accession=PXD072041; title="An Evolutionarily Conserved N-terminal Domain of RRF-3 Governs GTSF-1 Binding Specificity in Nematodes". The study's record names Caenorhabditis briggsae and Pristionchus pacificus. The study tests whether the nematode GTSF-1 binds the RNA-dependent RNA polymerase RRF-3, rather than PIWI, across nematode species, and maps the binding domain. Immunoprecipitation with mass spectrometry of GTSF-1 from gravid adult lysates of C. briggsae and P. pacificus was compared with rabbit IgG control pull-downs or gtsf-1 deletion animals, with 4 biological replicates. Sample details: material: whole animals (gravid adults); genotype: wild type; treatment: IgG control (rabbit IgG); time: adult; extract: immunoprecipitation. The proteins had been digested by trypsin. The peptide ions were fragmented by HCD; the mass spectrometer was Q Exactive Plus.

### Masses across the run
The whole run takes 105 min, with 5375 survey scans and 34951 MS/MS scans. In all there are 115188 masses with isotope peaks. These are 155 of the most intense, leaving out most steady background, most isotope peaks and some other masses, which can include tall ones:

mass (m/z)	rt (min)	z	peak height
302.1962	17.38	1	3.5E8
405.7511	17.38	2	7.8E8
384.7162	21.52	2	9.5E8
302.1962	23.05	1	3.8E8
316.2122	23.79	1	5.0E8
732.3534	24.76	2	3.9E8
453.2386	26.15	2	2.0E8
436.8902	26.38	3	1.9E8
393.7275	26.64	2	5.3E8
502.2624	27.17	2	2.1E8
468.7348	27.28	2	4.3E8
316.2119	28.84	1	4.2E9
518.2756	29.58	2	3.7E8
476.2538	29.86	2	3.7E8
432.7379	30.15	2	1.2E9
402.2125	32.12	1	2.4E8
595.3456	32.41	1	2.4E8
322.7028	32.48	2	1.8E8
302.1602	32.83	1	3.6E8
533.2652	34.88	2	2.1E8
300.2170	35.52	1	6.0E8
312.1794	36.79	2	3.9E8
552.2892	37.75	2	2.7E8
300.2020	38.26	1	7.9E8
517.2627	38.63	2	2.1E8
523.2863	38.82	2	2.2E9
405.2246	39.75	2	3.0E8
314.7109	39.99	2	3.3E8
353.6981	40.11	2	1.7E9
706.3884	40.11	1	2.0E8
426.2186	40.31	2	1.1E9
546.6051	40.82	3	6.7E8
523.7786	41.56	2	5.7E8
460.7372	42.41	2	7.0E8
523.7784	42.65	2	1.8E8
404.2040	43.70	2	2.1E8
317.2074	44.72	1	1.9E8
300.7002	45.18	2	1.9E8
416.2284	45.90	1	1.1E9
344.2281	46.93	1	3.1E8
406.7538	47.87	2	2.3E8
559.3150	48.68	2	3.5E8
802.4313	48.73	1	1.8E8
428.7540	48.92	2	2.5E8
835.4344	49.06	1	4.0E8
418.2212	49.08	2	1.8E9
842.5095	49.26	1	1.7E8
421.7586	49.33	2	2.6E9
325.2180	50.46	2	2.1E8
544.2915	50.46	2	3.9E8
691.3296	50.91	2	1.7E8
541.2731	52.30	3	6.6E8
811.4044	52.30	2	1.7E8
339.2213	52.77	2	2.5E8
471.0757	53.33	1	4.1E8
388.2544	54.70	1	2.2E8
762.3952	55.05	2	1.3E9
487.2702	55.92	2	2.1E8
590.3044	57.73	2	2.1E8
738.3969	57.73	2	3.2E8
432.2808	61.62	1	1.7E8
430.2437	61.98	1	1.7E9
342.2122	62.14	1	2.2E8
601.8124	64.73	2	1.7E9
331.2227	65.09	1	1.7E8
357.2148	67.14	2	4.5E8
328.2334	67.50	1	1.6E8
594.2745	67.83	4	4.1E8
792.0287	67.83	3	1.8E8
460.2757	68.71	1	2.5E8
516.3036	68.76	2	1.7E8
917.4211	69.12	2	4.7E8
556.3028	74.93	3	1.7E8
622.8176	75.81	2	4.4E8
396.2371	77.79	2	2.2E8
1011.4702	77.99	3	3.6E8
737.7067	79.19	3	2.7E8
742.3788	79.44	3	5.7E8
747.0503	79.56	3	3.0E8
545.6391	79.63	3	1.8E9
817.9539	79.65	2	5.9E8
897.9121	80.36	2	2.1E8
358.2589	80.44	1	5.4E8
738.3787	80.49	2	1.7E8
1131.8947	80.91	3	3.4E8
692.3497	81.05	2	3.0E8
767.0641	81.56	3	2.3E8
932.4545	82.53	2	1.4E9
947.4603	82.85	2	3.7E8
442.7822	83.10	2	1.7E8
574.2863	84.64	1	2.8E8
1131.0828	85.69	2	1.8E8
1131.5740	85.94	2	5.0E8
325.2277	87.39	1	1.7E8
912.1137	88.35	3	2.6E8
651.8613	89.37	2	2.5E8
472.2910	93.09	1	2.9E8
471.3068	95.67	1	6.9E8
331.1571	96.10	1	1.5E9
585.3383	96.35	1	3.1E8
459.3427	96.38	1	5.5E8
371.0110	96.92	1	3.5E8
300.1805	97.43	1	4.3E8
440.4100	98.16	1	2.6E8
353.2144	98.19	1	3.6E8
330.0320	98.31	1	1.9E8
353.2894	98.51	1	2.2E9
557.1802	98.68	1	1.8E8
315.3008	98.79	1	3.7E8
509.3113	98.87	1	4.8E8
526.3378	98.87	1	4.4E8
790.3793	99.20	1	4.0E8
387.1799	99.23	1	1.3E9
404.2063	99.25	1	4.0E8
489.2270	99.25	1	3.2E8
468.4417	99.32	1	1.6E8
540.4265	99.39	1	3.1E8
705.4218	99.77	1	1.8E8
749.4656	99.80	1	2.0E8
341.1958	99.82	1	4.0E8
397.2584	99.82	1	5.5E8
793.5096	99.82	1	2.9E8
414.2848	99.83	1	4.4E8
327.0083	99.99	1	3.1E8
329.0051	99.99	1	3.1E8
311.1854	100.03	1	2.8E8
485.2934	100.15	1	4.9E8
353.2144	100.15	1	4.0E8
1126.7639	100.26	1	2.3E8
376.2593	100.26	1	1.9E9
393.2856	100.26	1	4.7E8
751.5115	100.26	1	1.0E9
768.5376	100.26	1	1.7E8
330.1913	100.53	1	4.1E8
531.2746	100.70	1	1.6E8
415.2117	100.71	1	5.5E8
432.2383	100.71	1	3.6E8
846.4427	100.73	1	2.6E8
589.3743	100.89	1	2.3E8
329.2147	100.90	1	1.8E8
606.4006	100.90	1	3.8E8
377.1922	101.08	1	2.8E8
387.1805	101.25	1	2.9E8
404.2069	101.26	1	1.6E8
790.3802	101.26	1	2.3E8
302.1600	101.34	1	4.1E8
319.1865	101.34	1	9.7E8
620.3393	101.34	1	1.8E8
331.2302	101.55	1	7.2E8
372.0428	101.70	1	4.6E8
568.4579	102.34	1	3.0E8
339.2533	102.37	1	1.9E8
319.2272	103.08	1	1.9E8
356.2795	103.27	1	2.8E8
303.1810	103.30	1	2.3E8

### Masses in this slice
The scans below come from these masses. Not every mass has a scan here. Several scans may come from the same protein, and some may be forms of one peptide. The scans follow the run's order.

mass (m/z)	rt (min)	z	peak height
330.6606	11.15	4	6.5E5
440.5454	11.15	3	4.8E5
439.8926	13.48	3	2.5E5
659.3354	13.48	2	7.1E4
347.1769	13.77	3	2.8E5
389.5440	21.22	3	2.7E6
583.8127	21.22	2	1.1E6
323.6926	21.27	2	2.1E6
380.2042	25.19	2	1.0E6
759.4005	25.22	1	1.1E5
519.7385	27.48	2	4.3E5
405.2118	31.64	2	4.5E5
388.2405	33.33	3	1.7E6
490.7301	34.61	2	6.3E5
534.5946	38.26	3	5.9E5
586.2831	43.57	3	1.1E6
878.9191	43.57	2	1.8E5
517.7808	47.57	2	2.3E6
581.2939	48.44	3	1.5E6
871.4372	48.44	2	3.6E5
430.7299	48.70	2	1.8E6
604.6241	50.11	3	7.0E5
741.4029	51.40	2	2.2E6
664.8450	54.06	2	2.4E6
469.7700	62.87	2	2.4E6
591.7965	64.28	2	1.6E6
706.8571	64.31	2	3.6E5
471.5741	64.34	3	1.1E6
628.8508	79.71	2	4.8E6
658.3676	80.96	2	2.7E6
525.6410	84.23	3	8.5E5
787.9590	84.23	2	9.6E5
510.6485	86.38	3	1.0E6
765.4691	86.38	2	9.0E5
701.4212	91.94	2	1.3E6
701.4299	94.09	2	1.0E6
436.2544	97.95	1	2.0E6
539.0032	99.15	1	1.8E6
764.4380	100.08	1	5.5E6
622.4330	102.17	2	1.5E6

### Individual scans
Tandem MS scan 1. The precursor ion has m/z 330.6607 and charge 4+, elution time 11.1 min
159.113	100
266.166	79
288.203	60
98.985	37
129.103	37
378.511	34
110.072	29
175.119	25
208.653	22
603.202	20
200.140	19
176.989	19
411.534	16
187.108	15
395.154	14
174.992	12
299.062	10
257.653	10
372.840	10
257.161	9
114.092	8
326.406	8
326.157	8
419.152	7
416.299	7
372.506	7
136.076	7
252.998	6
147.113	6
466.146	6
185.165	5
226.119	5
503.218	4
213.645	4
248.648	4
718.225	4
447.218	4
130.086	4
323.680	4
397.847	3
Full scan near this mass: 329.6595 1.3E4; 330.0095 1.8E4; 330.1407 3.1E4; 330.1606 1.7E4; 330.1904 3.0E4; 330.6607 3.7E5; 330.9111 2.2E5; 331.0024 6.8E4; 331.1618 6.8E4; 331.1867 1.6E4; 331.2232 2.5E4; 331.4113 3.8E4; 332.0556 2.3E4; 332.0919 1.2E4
Sequence: [-17.0265]-QTFQGEDDKLR
Posterior probability: 98%
Could also be: none close
Protein: Choline O-acetyltransferase (WBGene00101190, A0A2A6BY29, Pristionchus pacificus)
Explained peaks: 175.119 is y1, 200.140 is y3-17^2, 208.653 is y3^2, 257.161 is y4-18^2, 257.653 is y4-17^2, 266.166 is y4^2, 288.203 is y2, 323.680 is y5^2, 326.157 is precursor-18^4, 326.406 is precursor-17^4, 416.299 is y3

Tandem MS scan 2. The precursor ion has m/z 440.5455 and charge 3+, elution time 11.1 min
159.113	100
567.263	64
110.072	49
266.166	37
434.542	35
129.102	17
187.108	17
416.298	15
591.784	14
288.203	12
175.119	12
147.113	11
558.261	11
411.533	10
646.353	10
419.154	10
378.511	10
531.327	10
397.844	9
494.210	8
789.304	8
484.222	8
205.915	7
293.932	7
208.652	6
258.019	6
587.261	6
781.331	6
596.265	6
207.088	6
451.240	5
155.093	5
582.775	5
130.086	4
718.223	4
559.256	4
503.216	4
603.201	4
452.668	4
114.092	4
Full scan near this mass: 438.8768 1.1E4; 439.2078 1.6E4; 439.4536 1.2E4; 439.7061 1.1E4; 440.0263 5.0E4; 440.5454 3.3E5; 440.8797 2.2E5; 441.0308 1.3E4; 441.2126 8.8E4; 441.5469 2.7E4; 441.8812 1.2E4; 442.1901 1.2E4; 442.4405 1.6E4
The same neutral mass as scan 1, at another charge and at about the same time. The peaks in common include that scan's y1, y2, y3, y3^2 and y4^2.
Sequence: [-17.0265]-QTFQGEDDKLR
Posterior probability: 98%
Could also be: none close
Protein: Choline O-acetyltransferase (WBGene00101190, A0A2A6BY29, Pristionchus pacificus)
Explained peaks: 175.119 is y1, 208.652 is y3^2, 266.166 is y4^2, 288.203 is y2, 416.298 is y3, 434.542 is precursor-18^3, 531.327 is y4, 646.353 is y5, 789.304 is b7

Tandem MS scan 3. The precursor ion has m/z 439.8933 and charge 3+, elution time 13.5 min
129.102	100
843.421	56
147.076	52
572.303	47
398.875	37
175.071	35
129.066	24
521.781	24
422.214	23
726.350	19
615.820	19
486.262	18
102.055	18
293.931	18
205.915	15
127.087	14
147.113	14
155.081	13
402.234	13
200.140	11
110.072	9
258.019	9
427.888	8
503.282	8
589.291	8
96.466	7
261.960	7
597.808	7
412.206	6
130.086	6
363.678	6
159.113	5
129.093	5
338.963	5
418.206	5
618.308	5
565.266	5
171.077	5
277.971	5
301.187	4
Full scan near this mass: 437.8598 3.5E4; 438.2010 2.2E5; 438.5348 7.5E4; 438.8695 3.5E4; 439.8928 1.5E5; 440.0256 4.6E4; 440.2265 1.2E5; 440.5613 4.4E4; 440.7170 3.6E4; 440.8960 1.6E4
Sequence: SSTAKPQDTPSAK
Posterior probability: 99%
Could also be: none close
Protein: HIG1 domain-containing protein (WBGene00203887, A0A2A6CZ08, Pristionchus pacificus)
Explained peaks: 129.102 is y1-18, 130.086 is y1-17, 147.076 is a2, 147.113 is y1, 175.071 is b2, 200.140 is y2-18, 301.187 is internal TAK, 402.234 is y4, 422.214 is y8^2, 486.262 is y9^2, 503.282 is y5, 521.781 is y10^2, 572.303 is b6, 615.820 is y12^2, 618.308 is y6, 843.421 is y8

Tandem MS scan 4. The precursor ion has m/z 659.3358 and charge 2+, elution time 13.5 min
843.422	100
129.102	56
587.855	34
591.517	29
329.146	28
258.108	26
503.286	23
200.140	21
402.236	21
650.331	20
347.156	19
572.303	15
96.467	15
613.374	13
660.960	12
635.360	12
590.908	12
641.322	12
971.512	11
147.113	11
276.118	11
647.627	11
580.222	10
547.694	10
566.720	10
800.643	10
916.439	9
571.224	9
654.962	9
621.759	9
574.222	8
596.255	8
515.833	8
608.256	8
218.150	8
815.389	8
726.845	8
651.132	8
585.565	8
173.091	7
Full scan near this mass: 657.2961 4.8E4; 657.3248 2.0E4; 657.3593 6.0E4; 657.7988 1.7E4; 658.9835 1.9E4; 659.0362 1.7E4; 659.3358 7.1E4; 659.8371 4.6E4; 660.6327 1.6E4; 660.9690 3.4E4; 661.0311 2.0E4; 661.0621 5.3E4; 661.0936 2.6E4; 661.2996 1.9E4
The same neutral mass as scan 3, at another charge and at about the same time. Shared peaks include scan 3's b6, y1, y4, y5 and y8.
Sequence: SSTAKPQDTPSAK
Posterior probability: 99%
Could also be: none close
Protein: HIG1 domain-containing protein (WBGene00203887, A0A2A6CZ08, Pristionchus pacificus)
Explained peaks: 129.102 is y1-18, 147.113 is y1, 173.091 is internal TA, 200.140 is y2-18, 218.150 is y2, 258.108 is b3-18, 276.118 is b3, 329.146 is b4-18, 347.156 is b4, 402.236 is y4, 503.286 is y5, 572.303 is b6, 650.331 is precursor-18^2, 815.389 is b8, 843.422 is y8, 916.439 is b9, 971.512 is y9

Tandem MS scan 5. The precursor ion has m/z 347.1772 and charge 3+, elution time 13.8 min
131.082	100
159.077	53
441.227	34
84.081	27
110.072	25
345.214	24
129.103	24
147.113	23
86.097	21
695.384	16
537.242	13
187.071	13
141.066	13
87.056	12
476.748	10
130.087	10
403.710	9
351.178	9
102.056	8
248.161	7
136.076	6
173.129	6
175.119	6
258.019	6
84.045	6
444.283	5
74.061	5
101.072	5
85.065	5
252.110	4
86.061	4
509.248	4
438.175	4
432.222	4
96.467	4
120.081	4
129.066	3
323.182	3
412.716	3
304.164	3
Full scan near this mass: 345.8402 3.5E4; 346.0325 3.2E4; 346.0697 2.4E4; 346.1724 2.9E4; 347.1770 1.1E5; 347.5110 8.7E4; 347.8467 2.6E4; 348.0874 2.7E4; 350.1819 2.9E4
Sequence: SAGEGGHVPTK
Posterior probability: 99%
Could also be: none close
Protein: HIG1 domain-containing protein (WBGene00203887, A0A2A6CZ08, Pristionchus pacificus)
Explained peaks: 74.061 is y1^2, 84.045 is immonium E-18, 84.081 is immonium K-17, 101.072 is internal AG-28, 102.056 is immonium E, 110.072 is immonium H, 129.066 is internal AG, 129.103 is y1-18, 130.087 is y1-17, 131.082 is a2, 141.066 is b2-18, 147.113 is y1, 159.077 is b2, 187.071 is internal GE, 248.161 is y2, 252.110 is internal GGH, 345.214 is y3, 351.178 is internal GGHV, 403.710 is y8-18^2, 412.716 is y8^2, 432.222 is y9-18^2, 441.227 is y9^2, 444.283 is y4, 476.748 is y10^2, 695.384 is y7

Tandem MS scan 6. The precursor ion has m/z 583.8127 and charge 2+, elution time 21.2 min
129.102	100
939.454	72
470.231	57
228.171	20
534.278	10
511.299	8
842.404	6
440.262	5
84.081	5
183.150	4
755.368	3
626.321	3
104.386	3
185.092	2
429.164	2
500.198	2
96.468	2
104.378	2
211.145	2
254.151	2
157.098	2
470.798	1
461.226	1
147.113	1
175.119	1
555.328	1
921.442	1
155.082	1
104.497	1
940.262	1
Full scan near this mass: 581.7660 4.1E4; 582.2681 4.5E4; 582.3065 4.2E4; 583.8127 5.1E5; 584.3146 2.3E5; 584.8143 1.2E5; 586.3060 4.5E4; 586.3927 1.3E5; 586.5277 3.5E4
Sequence: VKPSEDAPAPR
Posterior probability: 99%
Could also be: none close
Protein: Transcription factor BTF3 (WBGene00099275, A0A2A6BVP0, Pristionchus pacificus)
Explained peaks: 84.081 is immonium K-17, 157.098 is internal PS-28, 175.119 is y1, 185.092 is internal PS, 211.145 is b2-17, 228.171 is b2, 429.164 is internal PSED, 440.262 is y4, 461.226 is y9-18^2, 470.231 is y9^2, 500.198 is internal PSEDA, 511.299 is y5, 534.278 is y10^2, 626.321 is y6, 755.368 is y7, 842.404 is y8, 921.442 is y9-18, 939.454 is y9

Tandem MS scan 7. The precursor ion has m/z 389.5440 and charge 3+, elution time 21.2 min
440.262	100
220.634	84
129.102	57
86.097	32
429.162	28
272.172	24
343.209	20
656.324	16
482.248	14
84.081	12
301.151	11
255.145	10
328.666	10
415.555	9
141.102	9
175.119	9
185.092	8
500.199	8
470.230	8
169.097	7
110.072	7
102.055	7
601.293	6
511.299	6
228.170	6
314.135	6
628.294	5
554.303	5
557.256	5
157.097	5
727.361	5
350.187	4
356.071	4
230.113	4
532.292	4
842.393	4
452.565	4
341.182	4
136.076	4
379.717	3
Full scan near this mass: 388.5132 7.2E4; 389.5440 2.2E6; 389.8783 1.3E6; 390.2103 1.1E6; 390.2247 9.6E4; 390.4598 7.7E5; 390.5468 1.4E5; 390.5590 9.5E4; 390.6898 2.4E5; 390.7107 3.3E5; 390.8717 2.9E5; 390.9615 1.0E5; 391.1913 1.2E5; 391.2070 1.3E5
The same neutral mass as scan 6, at another charge and at about the same time. Shared peaks include that scan's b2, y1, y4, y5, y8 and y9^2.
Sequence: VKPSEDAPAPR
Posterior probability: 98%
Could also be: none close
Protein: Transcription factor BTF3 (WBGene00099275, A0A2A6BVP0, Pristionchus pacificus)
Explained peaks: 84.081 is immonium K-17, 102.055 is immonium E, 141.102 is internal AP-28, 157.097 is internal PS-28, 169.097 is internal AP, 175.119 is y1, 185.092 is internal PS, 220.634 is y4^2, 228.170 is b2, 255.145 is y2-17, 272.172 is y2, 314.135 is internal PSE, 328.666 is b6^2, 343.209 is y3, 429.162 is internal PSED, 440.262 is y4, 470.230 is y9^2, 500.199 is internal PSEDA, 511.299 is y5, 656.324 is b6, 727.361 is b7, 842.393 is y8

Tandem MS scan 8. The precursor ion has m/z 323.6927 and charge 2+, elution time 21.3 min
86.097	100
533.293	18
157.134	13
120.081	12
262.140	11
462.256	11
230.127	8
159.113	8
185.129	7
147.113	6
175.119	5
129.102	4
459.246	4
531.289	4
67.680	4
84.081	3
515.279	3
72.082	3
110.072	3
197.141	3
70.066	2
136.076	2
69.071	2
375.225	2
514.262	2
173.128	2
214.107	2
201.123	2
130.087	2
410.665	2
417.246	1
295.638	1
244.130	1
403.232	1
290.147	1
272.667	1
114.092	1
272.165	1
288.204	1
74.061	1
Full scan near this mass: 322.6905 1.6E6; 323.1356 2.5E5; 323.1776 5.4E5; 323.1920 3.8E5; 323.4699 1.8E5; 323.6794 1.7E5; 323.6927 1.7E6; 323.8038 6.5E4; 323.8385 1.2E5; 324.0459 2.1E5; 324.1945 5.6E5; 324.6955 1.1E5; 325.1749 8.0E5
Sequence: no peptide assigned

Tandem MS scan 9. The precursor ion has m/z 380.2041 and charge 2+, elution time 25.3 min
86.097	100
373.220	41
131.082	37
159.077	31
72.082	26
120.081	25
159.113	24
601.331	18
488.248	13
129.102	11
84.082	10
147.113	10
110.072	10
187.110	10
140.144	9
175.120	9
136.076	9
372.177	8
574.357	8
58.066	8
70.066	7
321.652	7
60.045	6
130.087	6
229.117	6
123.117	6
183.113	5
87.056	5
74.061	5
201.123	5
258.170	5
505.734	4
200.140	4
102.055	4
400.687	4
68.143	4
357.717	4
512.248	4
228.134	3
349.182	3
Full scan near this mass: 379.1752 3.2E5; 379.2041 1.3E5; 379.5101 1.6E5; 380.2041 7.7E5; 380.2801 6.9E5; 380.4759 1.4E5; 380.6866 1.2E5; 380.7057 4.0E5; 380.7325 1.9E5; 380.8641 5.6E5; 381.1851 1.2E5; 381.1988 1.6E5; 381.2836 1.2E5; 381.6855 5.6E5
Sequence: SALDPTR
Posterior probability: 98%
Could also be: none close
Protein: Rpn-12 (WBGene00111956, A0A2A6CW93, Pristionchus pacificus)
Explained peaks: 60.045 is a1, 70.066 is immonium P, 74.061 is immonium T, 86.097 is immonium L/I, 131.082 is a2, 159.077 is b2, 175.120 is y1, 201.123 is internal LD-28, 229.117 is internal LD, 373.220 is y3, 488.248 is y4, 601.331 is y5

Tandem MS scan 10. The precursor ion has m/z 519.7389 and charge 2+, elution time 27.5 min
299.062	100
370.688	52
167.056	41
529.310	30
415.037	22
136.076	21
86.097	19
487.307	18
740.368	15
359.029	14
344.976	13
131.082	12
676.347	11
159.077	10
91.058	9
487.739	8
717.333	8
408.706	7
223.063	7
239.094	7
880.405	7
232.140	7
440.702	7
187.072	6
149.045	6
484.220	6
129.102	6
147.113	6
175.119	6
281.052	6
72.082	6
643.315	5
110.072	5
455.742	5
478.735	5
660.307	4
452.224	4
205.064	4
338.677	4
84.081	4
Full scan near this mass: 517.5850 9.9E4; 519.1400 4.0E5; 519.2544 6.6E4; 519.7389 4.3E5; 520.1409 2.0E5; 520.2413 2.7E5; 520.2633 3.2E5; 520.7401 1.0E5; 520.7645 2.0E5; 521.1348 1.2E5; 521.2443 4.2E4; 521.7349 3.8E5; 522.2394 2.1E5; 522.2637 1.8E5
Sequence: ASGM[+15.9949]M[+15.9949]PSLGR
Posterior probability: 80%
Could also be: none close
Protein: Lysophospholipid acyltransferase 5 (WBGene00103916, A0A2A6CZ90, Pristionchus pacificus), if the peptide is right
Explained peaks: 86.097 is immonium L/I, 131.082 is a2, 159.077 is b2, 175.119 is y1, 232.140 is y2, 338.677 is y6^2, 408.706 is y8-64^2, 440.702 is y8^2, 452.224 is y9-64^2, 484.220 is y9^2, 487.739 is precursor-64^2, 529.310 is y5, 676.347 is y6, 880.405 is y8

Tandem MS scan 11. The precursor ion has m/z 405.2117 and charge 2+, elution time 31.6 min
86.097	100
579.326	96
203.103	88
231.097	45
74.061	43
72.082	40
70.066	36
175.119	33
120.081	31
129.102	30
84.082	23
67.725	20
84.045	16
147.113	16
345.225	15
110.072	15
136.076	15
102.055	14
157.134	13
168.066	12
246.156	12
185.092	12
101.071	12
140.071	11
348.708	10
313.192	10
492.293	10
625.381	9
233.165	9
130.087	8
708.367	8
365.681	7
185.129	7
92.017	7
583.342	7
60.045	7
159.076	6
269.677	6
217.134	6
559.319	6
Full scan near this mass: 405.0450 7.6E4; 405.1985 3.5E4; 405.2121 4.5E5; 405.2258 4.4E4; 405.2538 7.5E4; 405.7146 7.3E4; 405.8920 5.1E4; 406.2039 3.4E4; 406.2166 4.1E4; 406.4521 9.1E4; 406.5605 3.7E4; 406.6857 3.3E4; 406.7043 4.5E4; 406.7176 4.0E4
Sequence: TESFVAR
Posterior probability: 98%
Could also be: none close
Protein: Peptidase (WBGene00113059, A0A2A6B2K6, Pristionchus pacificus)
Explained peaks: 60.045 is immonium S, 72.082 is immonium V, 74.061 is a1, 84.045 is immonium E-18, 102.055 is immonium E, 120.081 is immonium F, 175.119 is y1, 203.103 is a2, 231.097 is b2, 246.156 is y2, 345.225 is y3, 492.293 is y4, 579.326 is y5, 708.367 is y6

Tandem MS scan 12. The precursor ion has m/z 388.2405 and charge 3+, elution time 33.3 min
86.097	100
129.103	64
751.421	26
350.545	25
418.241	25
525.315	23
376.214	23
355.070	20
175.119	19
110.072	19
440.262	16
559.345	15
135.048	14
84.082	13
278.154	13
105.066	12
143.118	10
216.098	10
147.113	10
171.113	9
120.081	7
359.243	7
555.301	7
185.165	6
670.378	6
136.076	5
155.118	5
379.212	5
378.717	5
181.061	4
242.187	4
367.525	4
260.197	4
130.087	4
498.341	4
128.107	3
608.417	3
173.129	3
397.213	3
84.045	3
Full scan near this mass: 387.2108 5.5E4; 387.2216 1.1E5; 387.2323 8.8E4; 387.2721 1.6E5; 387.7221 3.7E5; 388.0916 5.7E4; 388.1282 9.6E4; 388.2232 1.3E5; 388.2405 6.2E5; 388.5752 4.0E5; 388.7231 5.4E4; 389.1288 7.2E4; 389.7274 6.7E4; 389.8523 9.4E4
Sequence: LGLKPVHGVSR
Posterior probability: 99%
Could also be: none close
Protein: Transcription factor BTF3 (WBGene00099275, A0A2A6BVP0, Pristionchus pacificus)
Explained peaks: 84.082 is immonium K-17, 86.097 is immonium L/I, 110.072 is immonium H, 143.118 is a2, 171.113 is b2, 175.119 is y1, 242.187 is internal LK, 278.154 is y5^2, 350.545 is y10^3, 376.214 is y7^2, 418.241 is y4, 440.262 is y8^2, 525.315 is y10^2, 555.301 is y5, 608.417 is b6, 751.421 is y7

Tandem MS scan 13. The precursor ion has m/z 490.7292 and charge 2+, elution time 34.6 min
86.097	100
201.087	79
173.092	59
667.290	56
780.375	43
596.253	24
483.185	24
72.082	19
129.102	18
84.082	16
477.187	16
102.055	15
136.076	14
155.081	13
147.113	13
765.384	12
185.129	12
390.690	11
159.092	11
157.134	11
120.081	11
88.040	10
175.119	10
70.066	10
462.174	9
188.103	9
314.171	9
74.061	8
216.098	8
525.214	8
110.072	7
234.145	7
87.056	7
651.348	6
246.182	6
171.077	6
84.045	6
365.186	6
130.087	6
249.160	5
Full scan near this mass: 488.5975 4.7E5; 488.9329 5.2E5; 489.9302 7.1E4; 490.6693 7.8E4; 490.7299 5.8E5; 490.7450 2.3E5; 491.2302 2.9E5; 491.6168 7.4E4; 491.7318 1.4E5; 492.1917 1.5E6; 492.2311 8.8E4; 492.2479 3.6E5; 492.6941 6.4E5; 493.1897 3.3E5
Sequence: AEIAAC[+57.0215]MSK
Posterior probability: 99%
Could also be: none close
Protein: Rpn-12 (WBGene00111956, A0A2A6CW93, Pristionchus pacificus)
Explained peaks: 84.045 is immonium E-18, 84.082 is immonium K-17, 86.097 is immonium L/I, 102.055 is immonium E, 129.102 is y1-18, 130.087 is y1-17, 147.113 is y1, 157.134 is internal IA-28, 173.092 is a2, 185.129 is internal IA, 201.087 is b2, 234.145 is y2, 314.171 is b3, 365.186 is y3, 390.690 is y7^2, 525.214 is y4, 596.253 is y5, 667.290 is y6, 780.375 is y7

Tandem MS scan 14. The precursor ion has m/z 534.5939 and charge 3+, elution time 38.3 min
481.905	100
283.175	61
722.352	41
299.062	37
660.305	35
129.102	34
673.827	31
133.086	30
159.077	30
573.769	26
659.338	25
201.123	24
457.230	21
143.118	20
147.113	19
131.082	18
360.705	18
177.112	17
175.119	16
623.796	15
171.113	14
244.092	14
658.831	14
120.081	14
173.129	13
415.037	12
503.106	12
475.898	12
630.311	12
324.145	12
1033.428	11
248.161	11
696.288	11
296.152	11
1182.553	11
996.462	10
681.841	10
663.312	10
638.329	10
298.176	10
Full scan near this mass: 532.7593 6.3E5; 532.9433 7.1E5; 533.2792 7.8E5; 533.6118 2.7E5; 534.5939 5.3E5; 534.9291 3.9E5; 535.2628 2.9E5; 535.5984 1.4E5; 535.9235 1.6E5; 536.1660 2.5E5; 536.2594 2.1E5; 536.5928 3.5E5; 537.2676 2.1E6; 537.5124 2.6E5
Sequence: ASPSILSEHSSEETK
Posterior probability: 99%
Could also be: none close
Protein: Large ribosomal subunit protein bL21m (WBGene00112399, A0A2A6BAS1, Pristionchus pacificus)
Explained peaks: 129.102 is y1-18, 131.082 is a2, 147.113 is y1, 159.077 is b2, 248.161 is y2, 298.176 is internal PSI, 481.905 is y13^3, 573.769 is y10^2, 630.311 is y11^2, 673.827 is y12^2, 722.352 is y13^2

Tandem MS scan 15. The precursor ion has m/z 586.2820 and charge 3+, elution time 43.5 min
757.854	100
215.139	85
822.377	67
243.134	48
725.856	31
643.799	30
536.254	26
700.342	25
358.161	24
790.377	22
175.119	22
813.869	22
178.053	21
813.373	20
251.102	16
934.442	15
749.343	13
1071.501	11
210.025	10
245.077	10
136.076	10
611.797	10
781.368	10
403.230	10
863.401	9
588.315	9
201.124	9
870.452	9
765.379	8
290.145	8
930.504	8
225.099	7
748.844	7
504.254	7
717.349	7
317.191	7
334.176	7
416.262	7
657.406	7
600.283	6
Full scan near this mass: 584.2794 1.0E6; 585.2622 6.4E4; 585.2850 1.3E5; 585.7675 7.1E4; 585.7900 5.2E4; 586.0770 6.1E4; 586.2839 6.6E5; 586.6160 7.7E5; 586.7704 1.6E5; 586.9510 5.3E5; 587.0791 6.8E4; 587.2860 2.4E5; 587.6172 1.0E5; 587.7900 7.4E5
Sequence: IEDLSQHAQM[+15.9949]NAIDR
Posterior probability: 99%
Could also be: none close
Protein: Transcription factor BTF3 (WBGene00099275, A0A2A6BVP0, Pristionchus pacificus)
Explained peaks: 175.119 is y1, 201.124 is internal LS, 215.139 is a2, 243.134 is b2, 245.077 is internal ED, 290.145 is y2, 358.161 is b3, 403.230 is y3, 504.254 is y9-64^2, 536.254 is y9^2, 588.315 is y5, 600.283 is y10^2, 611.797 is y11-64^2, 643.799 is y11^2, 700.342 is y12^2, 725.856 is y13-64^2, 748.844 is y13-18^2, 749.343 is y13-17^2, 757.854 is y13^2, 790.377 is y14-64^2, 813.373 is y14-18^2, 813.869 is y14-17^2, 822.377 is y14^2, 863.401 is y7, 934.442 is y8, 1071.501 is y9

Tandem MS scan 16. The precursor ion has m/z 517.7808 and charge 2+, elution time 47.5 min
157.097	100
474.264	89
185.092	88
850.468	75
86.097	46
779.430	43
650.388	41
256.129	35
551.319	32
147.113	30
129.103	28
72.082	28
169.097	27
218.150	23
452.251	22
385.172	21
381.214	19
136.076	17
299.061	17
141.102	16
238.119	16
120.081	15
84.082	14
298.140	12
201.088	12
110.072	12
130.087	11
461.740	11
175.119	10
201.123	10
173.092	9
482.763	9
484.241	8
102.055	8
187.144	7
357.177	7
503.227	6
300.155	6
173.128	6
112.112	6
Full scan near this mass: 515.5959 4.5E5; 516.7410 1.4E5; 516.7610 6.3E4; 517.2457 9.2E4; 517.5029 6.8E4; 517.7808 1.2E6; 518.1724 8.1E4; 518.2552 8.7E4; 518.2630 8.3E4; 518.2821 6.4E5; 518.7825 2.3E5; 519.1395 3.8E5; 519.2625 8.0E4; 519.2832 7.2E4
Sequence: SPAEVVAYAK
Posterior probability: 99%
Could also be: none close
Protein: Rpn-12 (WBGene00111956, A0A2A6CW93, Pristionchus pacificus)
Explained peaks: 72.082 is immonium V, 84.082 is immonium K-17, 102.055 is immonium E, 129.103 is y1-18, 130.087 is y1-17, 136.076 is immonium Y, 141.102 is internal PA-28, 147.113 is y1, 157.097 is a2, 169.097 is internal PA, 173.092 is internal AE-28, 185.092 is b2, 201.088 is internal AE, 201.123 is y2-17, 218.150 is y2, 238.119 is b3-18, 256.129 is b3, 298.140 is internal PAE, 300.155 is internal AEV, 357.177 is a4, 381.214 is y3, 385.172 is b4, 452.251 is y4, 474.264 is y9^2, 484.241 is b5, 551.319 is y5, 650.388 is y6, 779.430 is y7, 850.468 is y8

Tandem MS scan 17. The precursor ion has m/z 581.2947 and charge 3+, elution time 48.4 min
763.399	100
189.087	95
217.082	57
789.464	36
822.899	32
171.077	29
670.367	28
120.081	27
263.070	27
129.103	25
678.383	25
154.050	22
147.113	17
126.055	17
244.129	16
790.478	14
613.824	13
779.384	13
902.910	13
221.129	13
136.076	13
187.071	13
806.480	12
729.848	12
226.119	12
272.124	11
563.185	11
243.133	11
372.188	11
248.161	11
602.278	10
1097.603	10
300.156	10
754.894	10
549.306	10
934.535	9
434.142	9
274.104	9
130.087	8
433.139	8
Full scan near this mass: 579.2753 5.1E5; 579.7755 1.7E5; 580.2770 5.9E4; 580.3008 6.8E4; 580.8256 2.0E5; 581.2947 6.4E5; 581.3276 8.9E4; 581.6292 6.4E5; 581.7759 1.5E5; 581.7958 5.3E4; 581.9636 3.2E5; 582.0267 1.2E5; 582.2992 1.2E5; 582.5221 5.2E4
Sequence: SEGELEYQKPVYATK
Posterior probability: 99%
Could also be: none close
Protein: HIG1 domain-containing protein (WBGene00203887, A0A2A6CZ08, Pristionchus pacificus)
Explained peaks: 129.103 is y1-18, 130.087 is y1-17, 136.076 is immonium Y, 147.113 is y1, 187.071 is internal EG, 189.087 is a2, 217.082 is b2, 243.133 is internal EL, 248.161 is y2, 274.104 is b3, 300.156 is internal GEL, 549.306 is y9^2, 613.824 is y10^2, 670.367 is y11^2, 678.383 is y6, 763.399 is y13^2, 806.480 is y7, 934.535 is y8, 1097.603 is y9

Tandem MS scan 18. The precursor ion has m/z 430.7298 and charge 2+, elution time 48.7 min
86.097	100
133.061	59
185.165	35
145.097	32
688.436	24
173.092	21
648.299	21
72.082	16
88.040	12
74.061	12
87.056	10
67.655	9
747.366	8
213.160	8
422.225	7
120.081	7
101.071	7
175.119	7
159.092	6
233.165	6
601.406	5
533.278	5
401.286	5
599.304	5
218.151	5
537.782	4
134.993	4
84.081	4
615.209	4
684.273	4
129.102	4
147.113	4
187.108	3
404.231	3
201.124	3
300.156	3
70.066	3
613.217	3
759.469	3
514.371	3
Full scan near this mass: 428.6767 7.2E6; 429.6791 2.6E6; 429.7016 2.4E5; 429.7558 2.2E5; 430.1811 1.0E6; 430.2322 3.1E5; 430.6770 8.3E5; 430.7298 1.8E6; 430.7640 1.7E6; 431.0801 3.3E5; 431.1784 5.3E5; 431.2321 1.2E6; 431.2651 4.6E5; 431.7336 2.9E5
Sequence: LVDEWAK
Posterior probability: 99%
Could also be: none close
Protein: Rpn-12 (WBGene00111956, A0A2A6CW93, Pristionchus pacificus)
Explained peaks: 72.082 is immonium V, 84.081 is immonium K-17, 86.097 is immonium L/I, 88.040 is immonium D, 129.102 is y1-18, 147.113 is y1, 159.092 is immonium W, 185.165 is a2, 201.124 is y2-17, 213.160 is b2, 218.151 is y2, 404.231 is y3, 533.278 is y4, 648.299 is y5, 747.366 is y6
Probably co-isolated: TASSIILR (2+, m/z 430.76): 173.092 is b2, 175.119 is y1, 401.286 is y3, 514.371 is y4, 601.406 is y5, 688.436 is y6, 759.469 is y7

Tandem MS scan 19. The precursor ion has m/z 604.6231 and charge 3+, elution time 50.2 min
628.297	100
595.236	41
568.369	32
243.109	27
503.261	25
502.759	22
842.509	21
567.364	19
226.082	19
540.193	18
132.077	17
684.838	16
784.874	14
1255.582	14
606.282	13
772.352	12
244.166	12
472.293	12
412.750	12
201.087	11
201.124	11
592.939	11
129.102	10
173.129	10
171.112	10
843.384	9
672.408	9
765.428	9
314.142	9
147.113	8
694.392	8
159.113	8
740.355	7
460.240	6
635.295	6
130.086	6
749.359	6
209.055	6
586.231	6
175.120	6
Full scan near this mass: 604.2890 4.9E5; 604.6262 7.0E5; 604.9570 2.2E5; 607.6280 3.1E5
Sequence: NQAEIPDTVAHNTMNR isolated at M+1
Posterior probability: 99%
Could also be: none close
Protein: HIG1 domain-containing protein (WBGene00203887, A0A2A6CZ08, Pristionchus pacificus)
Explained peaks: 175.120 is y1, 226.082 is b2-17, 243.109 is b2, 314.142 is b3, 628.297 is y11^2, 635.295 is y5, 684.838 is y12^2, 740.355 is y13-18^2, 749.359 is y13^2, 772.352 is y6, 784.874 is y14^2, 843.384 is y7, 1255.582 is y11

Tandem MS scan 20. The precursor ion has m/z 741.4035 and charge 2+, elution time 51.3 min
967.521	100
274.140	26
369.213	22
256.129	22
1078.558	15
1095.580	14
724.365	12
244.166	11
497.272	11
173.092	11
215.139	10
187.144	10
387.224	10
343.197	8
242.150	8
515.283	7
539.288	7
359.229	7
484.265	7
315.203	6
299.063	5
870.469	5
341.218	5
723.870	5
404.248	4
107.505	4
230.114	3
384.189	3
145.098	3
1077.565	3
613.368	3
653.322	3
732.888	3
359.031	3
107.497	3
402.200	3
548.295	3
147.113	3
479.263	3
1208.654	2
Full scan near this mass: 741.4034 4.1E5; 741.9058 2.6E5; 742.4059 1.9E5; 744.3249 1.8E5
Sequence: TATIQPGAEQGLAPK
Posterior probability: 99%
Could also be: none close
Protein: Rpn-12 (WBGene00111956, A0A2A6CW93, Pristionchus pacificus)
Explained peaks: 145.098 is a2, 147.113 is y1, 173.092 is b2, 187.144 is internal TI-28, 215.139 is internal TI, 242.150 is internal IQ, 244.166 is y2, 256.129 is b3-18, 274.140 is b3, 315.203 is y3, 343.197 is internal TIQ, 359.229 is a4, 369.213 is b4-18, 387.224 is b4, 484.265 is y10^2, 497.272 is b5-18, 515.283 is b5, 539.288 is y11-18^2, 548.295 is y11^2, 613.368 is y6, 732.888 is precursor-17^2, 870.469 is y9, 967.521 is y10, 1077.565 is y11-18, 1078.558 is y11-17, 1095.580 is y11, 1208.654 is y12

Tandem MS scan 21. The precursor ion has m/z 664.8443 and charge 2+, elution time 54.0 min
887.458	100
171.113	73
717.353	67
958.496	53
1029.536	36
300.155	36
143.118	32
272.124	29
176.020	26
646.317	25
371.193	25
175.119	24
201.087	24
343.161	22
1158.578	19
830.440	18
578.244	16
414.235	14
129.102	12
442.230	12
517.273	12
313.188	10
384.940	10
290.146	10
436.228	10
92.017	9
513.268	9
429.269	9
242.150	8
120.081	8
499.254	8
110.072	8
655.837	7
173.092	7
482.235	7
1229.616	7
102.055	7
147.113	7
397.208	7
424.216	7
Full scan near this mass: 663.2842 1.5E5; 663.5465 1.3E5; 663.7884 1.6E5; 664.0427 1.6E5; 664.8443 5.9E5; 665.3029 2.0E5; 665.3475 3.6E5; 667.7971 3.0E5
Sequence: VAEAAGLAEQVDR
Posterior probability: 99%
Could also be: none close
Protein: Transcription factor BTF3 (WBGene00099275, A0A2A6BVP0, Pristionchus pacificus)
Explained peaks: 102.055 is immonium E, 143.118 is a2, 171.113 is b2, 173.092 is internal AE-28, 175.119 is y1, 201.087 is internal AE, 242.150 is internal AGL, 272.124 is internal AEA, 290.146 is y2, 300.155 is b3, 313.188 is internal AAGL, 343.161 is internal QVD, 371.193 is b4, 414.235 is a5, 424.216 is b5-18, 442.230 is b5, 499.254 is b6, 517.273 is y4, 646.317 is y5, 655.837 is precursor-18^2, 717.353 is y6, 830.440 is y7, 887.458 is y8, 958.496 is y9, 1029.536 is y10, 1158.578 is y11, 1229.616 is y12

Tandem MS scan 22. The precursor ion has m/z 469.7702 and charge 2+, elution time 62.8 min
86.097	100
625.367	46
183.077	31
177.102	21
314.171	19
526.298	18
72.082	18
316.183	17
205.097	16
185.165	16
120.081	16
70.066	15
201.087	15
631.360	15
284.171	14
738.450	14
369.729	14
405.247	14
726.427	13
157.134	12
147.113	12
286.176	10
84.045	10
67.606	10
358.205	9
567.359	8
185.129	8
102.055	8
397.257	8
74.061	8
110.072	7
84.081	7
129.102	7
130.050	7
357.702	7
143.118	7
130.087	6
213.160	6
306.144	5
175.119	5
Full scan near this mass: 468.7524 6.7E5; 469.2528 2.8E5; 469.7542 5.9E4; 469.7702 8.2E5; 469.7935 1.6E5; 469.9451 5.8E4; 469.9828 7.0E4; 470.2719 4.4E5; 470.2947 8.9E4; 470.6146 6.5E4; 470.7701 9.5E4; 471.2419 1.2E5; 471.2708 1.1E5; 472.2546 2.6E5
Sequence: [+42.0106]-SALVELHK
Posterior probability: 99%
Could also be: none close
Protein: Rpn-12 (WBGene00111956, A0A2A6CW93, Pristionchus pacificus)
Explained peaks: 72.082 is immonium V, 84.045 is immonium E-18, 84.081 is immonium K-17, 86.097 is immonium L/I, 102.055 is a1, 110.072 is immonium H, 129.102 is y1-18, 130.050 is b1, 130.087 is y1-17, 147.113 is y1, 157.134 is internal AL-28, 183.077 is b2-18, 185.129 is internal AL, 185.165 is internal LV-28, 201.087 is b2, 213.160 is internal LV, 284.171 is y2, 286.176 is a3, 314.171 is b3, 369.729 is y6^2, 397.257 is y3, 405.247 is y7^2, 526.298 is y4, 625.367 is y5, 738.450 is y6

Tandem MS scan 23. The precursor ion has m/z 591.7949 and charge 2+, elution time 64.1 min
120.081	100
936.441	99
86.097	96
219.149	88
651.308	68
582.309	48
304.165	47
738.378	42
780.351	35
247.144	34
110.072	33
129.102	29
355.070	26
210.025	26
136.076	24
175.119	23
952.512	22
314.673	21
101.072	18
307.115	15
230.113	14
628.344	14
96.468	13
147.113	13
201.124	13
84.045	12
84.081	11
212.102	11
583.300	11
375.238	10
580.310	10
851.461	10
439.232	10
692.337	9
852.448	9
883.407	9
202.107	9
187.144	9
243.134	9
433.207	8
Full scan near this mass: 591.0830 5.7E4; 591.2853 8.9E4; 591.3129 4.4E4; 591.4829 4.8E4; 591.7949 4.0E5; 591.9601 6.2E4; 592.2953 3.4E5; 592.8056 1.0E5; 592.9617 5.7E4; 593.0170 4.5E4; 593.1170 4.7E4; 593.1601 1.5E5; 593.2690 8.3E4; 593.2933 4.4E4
Sequence: VFGVEPDYTR
Posterior probability: 99%
Could also be: none close
Protein: Peptidase (WBGene00113059, A0A2A6B2K6, Pristionchus pacificus)
Explained peaks: 84.045 is immonium E-18, 120.081 is immonium F, 136.076 is immonium Y, 175.119 is y1, 219.149 is a2, 247.144 is b2, 304.165 is b3, 433.207 is internal FGVE, 439.232 is y3, 651.308 is y5, 780.351 is y6, 936.441 is y8
Probably co-isolated: QTTLSAYIER (2+, m/z 591.31): 230.113 is b2, 580.310 is y4, 738.378 is y6, 851.461 is y7, 952.512 is y8

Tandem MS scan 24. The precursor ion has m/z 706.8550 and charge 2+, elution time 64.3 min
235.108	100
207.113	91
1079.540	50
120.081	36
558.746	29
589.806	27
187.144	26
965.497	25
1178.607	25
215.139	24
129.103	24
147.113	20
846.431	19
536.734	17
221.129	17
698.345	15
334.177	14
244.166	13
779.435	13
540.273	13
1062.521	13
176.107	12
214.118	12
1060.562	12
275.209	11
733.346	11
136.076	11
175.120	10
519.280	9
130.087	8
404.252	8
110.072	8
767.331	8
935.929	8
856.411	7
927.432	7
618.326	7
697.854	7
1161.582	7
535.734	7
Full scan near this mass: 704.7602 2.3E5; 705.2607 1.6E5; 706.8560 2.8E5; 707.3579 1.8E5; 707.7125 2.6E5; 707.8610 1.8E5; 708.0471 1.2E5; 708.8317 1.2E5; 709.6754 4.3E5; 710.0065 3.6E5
Sequence: SFVNGEFLDEKK
Posterior probability: 99%
Could also be: none close
Protein: Lysophospholipid acyltransferase 5 (WBGene00103916, A0A2A6CZ90, Pristionchus pacificus)
Explained peaks: 120.081 is immonium F, 129.103 is y1-18, 130.087 is y1-17, 147.113 is y1, 207.113 is a2, 214.118 is internal VN, 235.108 is b2, 275.209 is y2, 334.177 is b3, 404.252 is y3, 519.280 is y4, 540.273 is y9^2, 589.806 is y10^2, 697.854 is precursor-18^2, 698.345 is precursor-17^2, 779.435 is y6, 965.497 is y8, 1062.521 is y9-17, 1079.540 is y9, 1161.582 is y10-17, 1178.607 is y10

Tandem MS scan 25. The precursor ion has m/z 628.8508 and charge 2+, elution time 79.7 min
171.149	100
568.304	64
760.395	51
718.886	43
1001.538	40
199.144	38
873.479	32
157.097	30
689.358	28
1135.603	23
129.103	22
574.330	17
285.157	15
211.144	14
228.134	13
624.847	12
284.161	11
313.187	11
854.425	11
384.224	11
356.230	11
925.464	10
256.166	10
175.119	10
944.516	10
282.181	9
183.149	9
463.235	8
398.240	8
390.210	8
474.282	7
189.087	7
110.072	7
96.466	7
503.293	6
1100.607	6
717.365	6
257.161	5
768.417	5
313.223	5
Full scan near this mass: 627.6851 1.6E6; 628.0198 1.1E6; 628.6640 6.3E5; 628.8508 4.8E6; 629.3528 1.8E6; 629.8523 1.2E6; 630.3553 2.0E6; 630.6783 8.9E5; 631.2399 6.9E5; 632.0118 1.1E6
Sequence: GVVGALADAINTR
Posterior probability: 99%
Could also be: none close
Protein: Lysophospholipid acyltransferase 5 (WBGene00103916, A0A2A6CZ90, Pristionchus pacificus)
Explained peaks: 129.103 is a2, 157.097 is b2, 175.119 is y1, 228.134 is internal VGA, 256.166 is b3, 313.187 is b4, 356.230 is a5, 384.224 is b5, 390.210 is y3, 503.293 is y4, 574.330 is y5, 689.358 is y6, 760.395 is y7, 873.479 is y8, 944.516 is y9, 1001.538 is y10, 1100.607 is y11

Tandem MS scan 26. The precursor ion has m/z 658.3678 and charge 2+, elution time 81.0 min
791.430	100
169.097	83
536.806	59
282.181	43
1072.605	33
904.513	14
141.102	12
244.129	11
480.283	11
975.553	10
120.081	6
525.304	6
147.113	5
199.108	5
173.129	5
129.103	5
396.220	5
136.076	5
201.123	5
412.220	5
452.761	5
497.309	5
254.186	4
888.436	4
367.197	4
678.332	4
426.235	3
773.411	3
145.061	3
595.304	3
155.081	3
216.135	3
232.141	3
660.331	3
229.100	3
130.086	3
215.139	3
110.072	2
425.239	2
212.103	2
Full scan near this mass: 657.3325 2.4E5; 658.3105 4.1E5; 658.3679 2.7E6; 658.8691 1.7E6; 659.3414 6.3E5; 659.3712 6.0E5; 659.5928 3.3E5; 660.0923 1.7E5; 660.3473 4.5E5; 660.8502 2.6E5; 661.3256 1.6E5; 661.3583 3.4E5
Sequence: SGVPAIPVDIGYK
Posterior probability: 99%
Could also be: none close
Protein: HIG1 domain-containing protein (WBGene00203887, A0A2A6CZ08, Pristionchus pacificus)
Explained peaks: 129.103 is y1-18, 130.086 is y1-17, 136.076 is immonium Y, 141.102 is internal PA-28, 145.061 is b2, 147.113 is y1, 169.097 is internal PA, 216.135 is a3, 244.129 is b3, 282.181 is internal PAI, 367.197 is y3, 396.220 is y7^2, 412.220 is b5, 425.239 is internal IPVD, 452.761 is y8^2, 480.283 is y4, 497.309 is a6, 525.304 is b6, 536.806 is y10^2, 595.304 is y5, 791.430 is y7, 904.513 is y8, 975.553 is y9, 1072.605 is y10

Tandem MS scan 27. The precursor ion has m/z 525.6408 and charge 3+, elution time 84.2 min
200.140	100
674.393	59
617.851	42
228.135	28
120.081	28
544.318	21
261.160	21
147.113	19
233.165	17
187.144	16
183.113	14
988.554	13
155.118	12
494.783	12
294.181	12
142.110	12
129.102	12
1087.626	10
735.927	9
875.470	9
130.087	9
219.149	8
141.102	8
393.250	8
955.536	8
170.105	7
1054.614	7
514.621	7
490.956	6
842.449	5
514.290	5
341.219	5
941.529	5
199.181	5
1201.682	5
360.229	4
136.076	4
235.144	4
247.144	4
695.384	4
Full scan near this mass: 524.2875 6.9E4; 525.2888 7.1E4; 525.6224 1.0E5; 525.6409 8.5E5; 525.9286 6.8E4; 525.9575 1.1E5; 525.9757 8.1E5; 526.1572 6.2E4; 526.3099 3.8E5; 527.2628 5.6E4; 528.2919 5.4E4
Sequence: NILFVINRPDVFK
Posterior probability: 99%
Could also be: none close
Protein: Transcription factor BTF3 (WBGene00099275, A0A2A6BVP0, Pristionchus pacificus)
Explained peaks: 120.081 is immonium F, 129.102 is y1-18, 130.087 is y1-17, 147.113 is y1, 200.140 is a2, 219.149 is internal FV-28, 228.135 is b2, 233.165 is internal LF-28, 247.144 is internal FV, 261.160 is internal LF, 294.181 is y2, 341.219 is b3, 360.229 is internal LFV, 393.250 is y3, 494.783 is y8^2, 544.318 is y9^2, 617.851 is y10^2, 674.393 is y11^2, 875.470 is y7, 988.554 is y8, 1087.626 is y9

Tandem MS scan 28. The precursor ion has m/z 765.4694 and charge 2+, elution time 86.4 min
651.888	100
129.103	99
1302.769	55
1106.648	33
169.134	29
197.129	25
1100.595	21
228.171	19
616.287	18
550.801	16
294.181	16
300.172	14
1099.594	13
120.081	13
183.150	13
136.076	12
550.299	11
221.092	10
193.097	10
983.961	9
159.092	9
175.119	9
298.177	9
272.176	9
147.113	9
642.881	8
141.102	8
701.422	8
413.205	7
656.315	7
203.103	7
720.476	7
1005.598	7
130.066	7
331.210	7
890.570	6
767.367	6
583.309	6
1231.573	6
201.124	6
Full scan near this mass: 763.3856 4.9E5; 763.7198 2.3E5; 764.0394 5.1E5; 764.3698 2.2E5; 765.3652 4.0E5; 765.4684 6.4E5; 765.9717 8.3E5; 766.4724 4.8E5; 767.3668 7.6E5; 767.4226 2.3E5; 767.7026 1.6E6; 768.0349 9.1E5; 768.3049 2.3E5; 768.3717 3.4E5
Sequence: KVPVTDAVSLLIFK
Posterior probability: 99%
Could also be: none close
Protein: Rpn-12 (WBGene00111956, A0A2A6CW93, Pristionchus pacificus)
Explained peaks: 120.081 is immonium F, 129.103 is y1-18, 147.113 is y1, 169.134 is internal VP-28, 197.129 is internal VP, 201.124 is internal VT, 228.171 is b2, 294.181 is y2, 298.177 is internal PVT, 413.205 is internal PVTD, 583.309 is internal PVTDAV, 642.881 is y12-18^2, 651.888 is y12^2, 701.422 is y13^2, 890.570 is y8, 1005.598 is y9, 1106.648 is y10, 1302.769 is y12

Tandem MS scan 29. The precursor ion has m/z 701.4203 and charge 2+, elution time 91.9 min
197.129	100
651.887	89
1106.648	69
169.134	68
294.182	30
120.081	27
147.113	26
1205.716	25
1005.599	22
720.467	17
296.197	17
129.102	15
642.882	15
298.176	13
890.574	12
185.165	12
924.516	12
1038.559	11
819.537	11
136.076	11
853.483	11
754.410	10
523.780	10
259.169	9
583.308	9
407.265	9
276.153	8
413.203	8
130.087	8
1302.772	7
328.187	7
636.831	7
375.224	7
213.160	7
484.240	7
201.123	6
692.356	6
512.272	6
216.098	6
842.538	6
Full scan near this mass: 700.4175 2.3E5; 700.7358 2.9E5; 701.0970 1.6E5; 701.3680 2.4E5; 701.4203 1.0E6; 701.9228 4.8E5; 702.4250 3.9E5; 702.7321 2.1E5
Compared with scan 28, this peptide measures about 128.10 Da lighter. Shared peaks include scan 28's y1, y2, y8, y9, y10, y12 and y12^2.
Sequence: VPVTDAVSLLIFK
Posterior probability: 99%
Could also be: none close
Protein: Rpn-12 (WBGene00111956, A0A2A6CW93, Pristionchus pacificus)
Explained peaks: 120.081 is immonium F, 129.102 is y1-18, 130.087 is y1-17, 147.113 is y1, 169.134 is a2, 197.129 is b2, 201.123 is internal VT, 294.182 is y2, 296.197 is b3, 298.176 is internal PVT, 407.265 is y3, 413.203 is internal PVTD, 484.240 is internal PVTDA, 512.272 is b5, 583.308 is b6, 642.882 is y12-18^2, 651.887 is y12^2, 720.467 is y6, 819.537 is y7, 890.574 is y8, 1005.599 is y9, 1106.648 is y10, 1205.716 is y11, 1302.772 is y12

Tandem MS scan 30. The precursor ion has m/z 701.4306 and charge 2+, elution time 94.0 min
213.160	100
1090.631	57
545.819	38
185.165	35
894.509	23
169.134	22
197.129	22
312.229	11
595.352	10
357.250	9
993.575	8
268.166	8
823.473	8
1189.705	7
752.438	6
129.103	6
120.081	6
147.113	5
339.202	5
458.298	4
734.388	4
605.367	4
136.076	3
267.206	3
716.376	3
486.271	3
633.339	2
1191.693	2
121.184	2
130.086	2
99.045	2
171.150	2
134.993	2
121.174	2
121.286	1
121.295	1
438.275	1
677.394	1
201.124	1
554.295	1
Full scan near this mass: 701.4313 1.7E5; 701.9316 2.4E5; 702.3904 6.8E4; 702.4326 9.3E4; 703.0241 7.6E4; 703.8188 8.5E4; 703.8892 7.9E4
Sequence: LVVPVAAFFTPLK
Posterior probability: 99%
Could also be: none close
Protein: Protein transport protein SEC23 (WBGene00098991, A0A2A6BZT0, Pristionchus pacificus)
Explained peaks: 120.081 is immonium F, 129.103 is y1-18, 130.086 is y1-17, 147.113 is y1, 169.134 is internal VP-28, 185.165 is a2, 197.129 is internal VP, 213.160 is b2, 268.166 is internal PVA, 312.229 is b3, 339.202 is internal PVAA, 357.250 is y3, 458.298 is y4, 486.271 is internal PVAAF, 545.819 is y10^2, 595.352 is y11^2, 605.367 is y5, 633.339 is internal PVAAFF, 752.438 is y6, 823.473 is y7, 894.509 is y8, 993.575 is y9, 1090.631 is y10, 1189.705 is y11

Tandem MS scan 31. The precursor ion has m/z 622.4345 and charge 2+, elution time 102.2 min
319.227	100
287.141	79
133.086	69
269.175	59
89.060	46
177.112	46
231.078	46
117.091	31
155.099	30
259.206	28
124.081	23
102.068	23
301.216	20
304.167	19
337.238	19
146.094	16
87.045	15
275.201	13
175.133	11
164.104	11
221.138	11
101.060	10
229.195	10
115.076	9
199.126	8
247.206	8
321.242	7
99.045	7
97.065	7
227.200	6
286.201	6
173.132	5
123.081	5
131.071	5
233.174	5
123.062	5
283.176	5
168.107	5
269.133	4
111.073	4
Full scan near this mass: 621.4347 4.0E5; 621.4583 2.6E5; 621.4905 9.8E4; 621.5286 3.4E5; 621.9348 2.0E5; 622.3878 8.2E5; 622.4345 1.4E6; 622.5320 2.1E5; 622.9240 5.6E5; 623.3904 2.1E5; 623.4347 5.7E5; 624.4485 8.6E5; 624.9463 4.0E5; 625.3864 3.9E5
Sequence: unidentified

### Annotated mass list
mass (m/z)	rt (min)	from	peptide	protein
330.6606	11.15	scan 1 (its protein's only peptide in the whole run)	[-17.0265]-QTFQGEDDKLR	Choline O-acetyltransferase (A0A2A6BY29) (rests on one peptide)
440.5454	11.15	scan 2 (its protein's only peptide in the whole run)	[-17.0265]-QTFQGEDDKLR	Choline O-acetyltransferase (A0A2A6BY29) (rests on one peptide)
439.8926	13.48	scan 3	SSTAKPQDTPSAK	HIG1 domain-containing protein (A0A2A6CZ08)
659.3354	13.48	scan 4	SSTAKPQDTPSAK	HIG1 domain-containing protein (A0A2A6CZ08)
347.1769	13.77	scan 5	SAGEGGHVPTK	HIG1 domain-containing protein (A0A2A6CZ08)
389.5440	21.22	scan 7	VKPSEDAPAPR	Transcription factor BTF3 (A0A2A6BVP0)
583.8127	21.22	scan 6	VKPSEDAPAPR	Transcription factor BTF3 (A0A2A6BVP0)
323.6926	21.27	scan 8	unlabelled	-
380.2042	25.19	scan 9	SALDPTR	Rpn-12 (A0A2A6CW93)
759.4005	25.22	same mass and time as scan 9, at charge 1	SALDPTR	Rpn-12 (A0A2A6CW93)
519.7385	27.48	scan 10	ASGM[+15.9949]M[+15.9949]PSLGR (uncertain)	Lysophospholipid acyltransferase 5 (A0A2A6CZ90), if the peptide is right
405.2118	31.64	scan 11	TESFVAR	Peptidase (A0A2A6B2K6)
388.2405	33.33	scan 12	LGLKPVHGVSR	Transcription factor BTF3 (A0A2A6BVP0)
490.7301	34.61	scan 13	AEIAAC[+57.0215]MSK	Rpn-12 (A0A2A6CW93)
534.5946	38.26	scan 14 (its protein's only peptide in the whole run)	ASPSILSEHSSEETK	Large ribosomal subunit protein bL21m (A0A2A6BAS1) (rests on one peptide)
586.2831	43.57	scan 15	IEDLSQHAQM[+15.9949]NAIDR	Transcription factor BTF3 (A0A2A6BVP0)
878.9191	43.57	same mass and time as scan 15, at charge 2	IEDLSQHAQM[+15.9949]NAIDR	Transcription factor BTF3 (A0A2A6BVP0)
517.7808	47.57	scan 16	SPAEVVAYAK	Rpn-12 (A0A2A6CW93)
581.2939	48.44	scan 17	SEGELEYQKPVYATK	HIG1 domain-containing protein (A0A2A6CZ08)
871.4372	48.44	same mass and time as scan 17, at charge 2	SEGELEYQKPVYATK	HIG1 domain-containing protein (A0A2A6CZ08)
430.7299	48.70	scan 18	LVDEWAK	Rpn-12 (A0A2A6CW93)
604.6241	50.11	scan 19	NQAEIPDTVAHNTMNR isolated at M+1	HIG1 domain-containing protein (A0A2A6CZ08)
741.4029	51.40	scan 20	TATIQPGAEQGLAPK	Rpn-12 (A0A2A6CW93)
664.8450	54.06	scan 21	VAEAAGLAEQVDR	Transcription factor BTF3 (A0A2A6BVP0)
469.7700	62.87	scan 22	[+42.0106]-SALVELHK	Rpn-12 (A0A2A6CW93)
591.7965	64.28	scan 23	VFGVEPDYTR	Peptidase (A0A2A6B2K6)
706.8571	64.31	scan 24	SFVNGEFLDEKK	Lysophospholipid acyltransferase 5 (A0A2A6CZ90)
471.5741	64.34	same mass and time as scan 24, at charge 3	SFVNGEFLDEKK	Lysophospholipid acyltransferase 5 (A0A2A6CZ90)
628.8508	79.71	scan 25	GVVGALADAINTR	Lysophospholipid acyltransferase 5 (A0A2A6CZ90)
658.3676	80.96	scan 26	SGVPAIPVDIGYK	HIG1 domain-containing protein (A0A2A6CZ08)
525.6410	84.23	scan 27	NILFVINRPDVFK	Transcription factor BTF3 (A0A2A6BVP0)
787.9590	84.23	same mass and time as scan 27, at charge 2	NILFVINRPDVFK	Transcription factor BTF3 (A0A2A6BVP0)
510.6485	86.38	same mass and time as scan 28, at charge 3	KVPVTDAVSLLIFK	Rpn-12 (A0A2A6CW93)
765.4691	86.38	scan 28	KVPVTDAVSLLIFK	Rpn-12 (A0A2A6CW93)
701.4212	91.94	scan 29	VPVTDAVSLLIFK	Rpn-12 (A0A2A6CW93)
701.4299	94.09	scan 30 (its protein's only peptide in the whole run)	LVVPVAAFFTPLK	Protein transport protein SEC23 (A0A2A6BZT0) (rests on one peptide)
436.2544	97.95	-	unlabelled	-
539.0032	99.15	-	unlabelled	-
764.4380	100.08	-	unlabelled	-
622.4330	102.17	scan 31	unlabelled	-

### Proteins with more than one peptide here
- Scans 3, 4, 5, 17, 19 and 26: 5 peptides of HIG1 domain-containing protein (WBGene00203887, A0A2A6CZ08, Pristionchus pacificus). These scans cover residues 20-47, 61-71, 85-100 and 148-160 of its 258 residues.
- Scans 6, 7, 12, 15, 21 and 27: 5 peptides of Transcription factor BTF3 (WBGene00099275, A0A2A6BVP0, Pristionchus pacificus). These scans cover residues 858-870, 888-898, 906-918 and 933-958 of its 1015 residues.
- Scans 9, 13, 16, 18, 20, 22, 28 and 29: 8 peptides of Rpn-12 (WBGene00111956, A0A2A6CW93, Pristionchus pacificus). These scans cover residues 2-9, 11-17, 35-49, 177-185, 189-212 and 239-245 of its 261 residues.
- Scans 11 and 23: 2 peptides of Peptidase (WBGene00113059, A0A2A6B2K6, Pristionchus pacificus). These scans cover residues 127-133 and 515-524 of its 1086 residues.
- Scans 24 and 25: 2 peptides of Lysophospholipid acyltransferase 5 (WBGene00103916, A0A2A6CZ90, Pristionchus pacificus). These scans cover residues 2-14 and 185-196 of its 480 residues. Scan 10 may belong here too.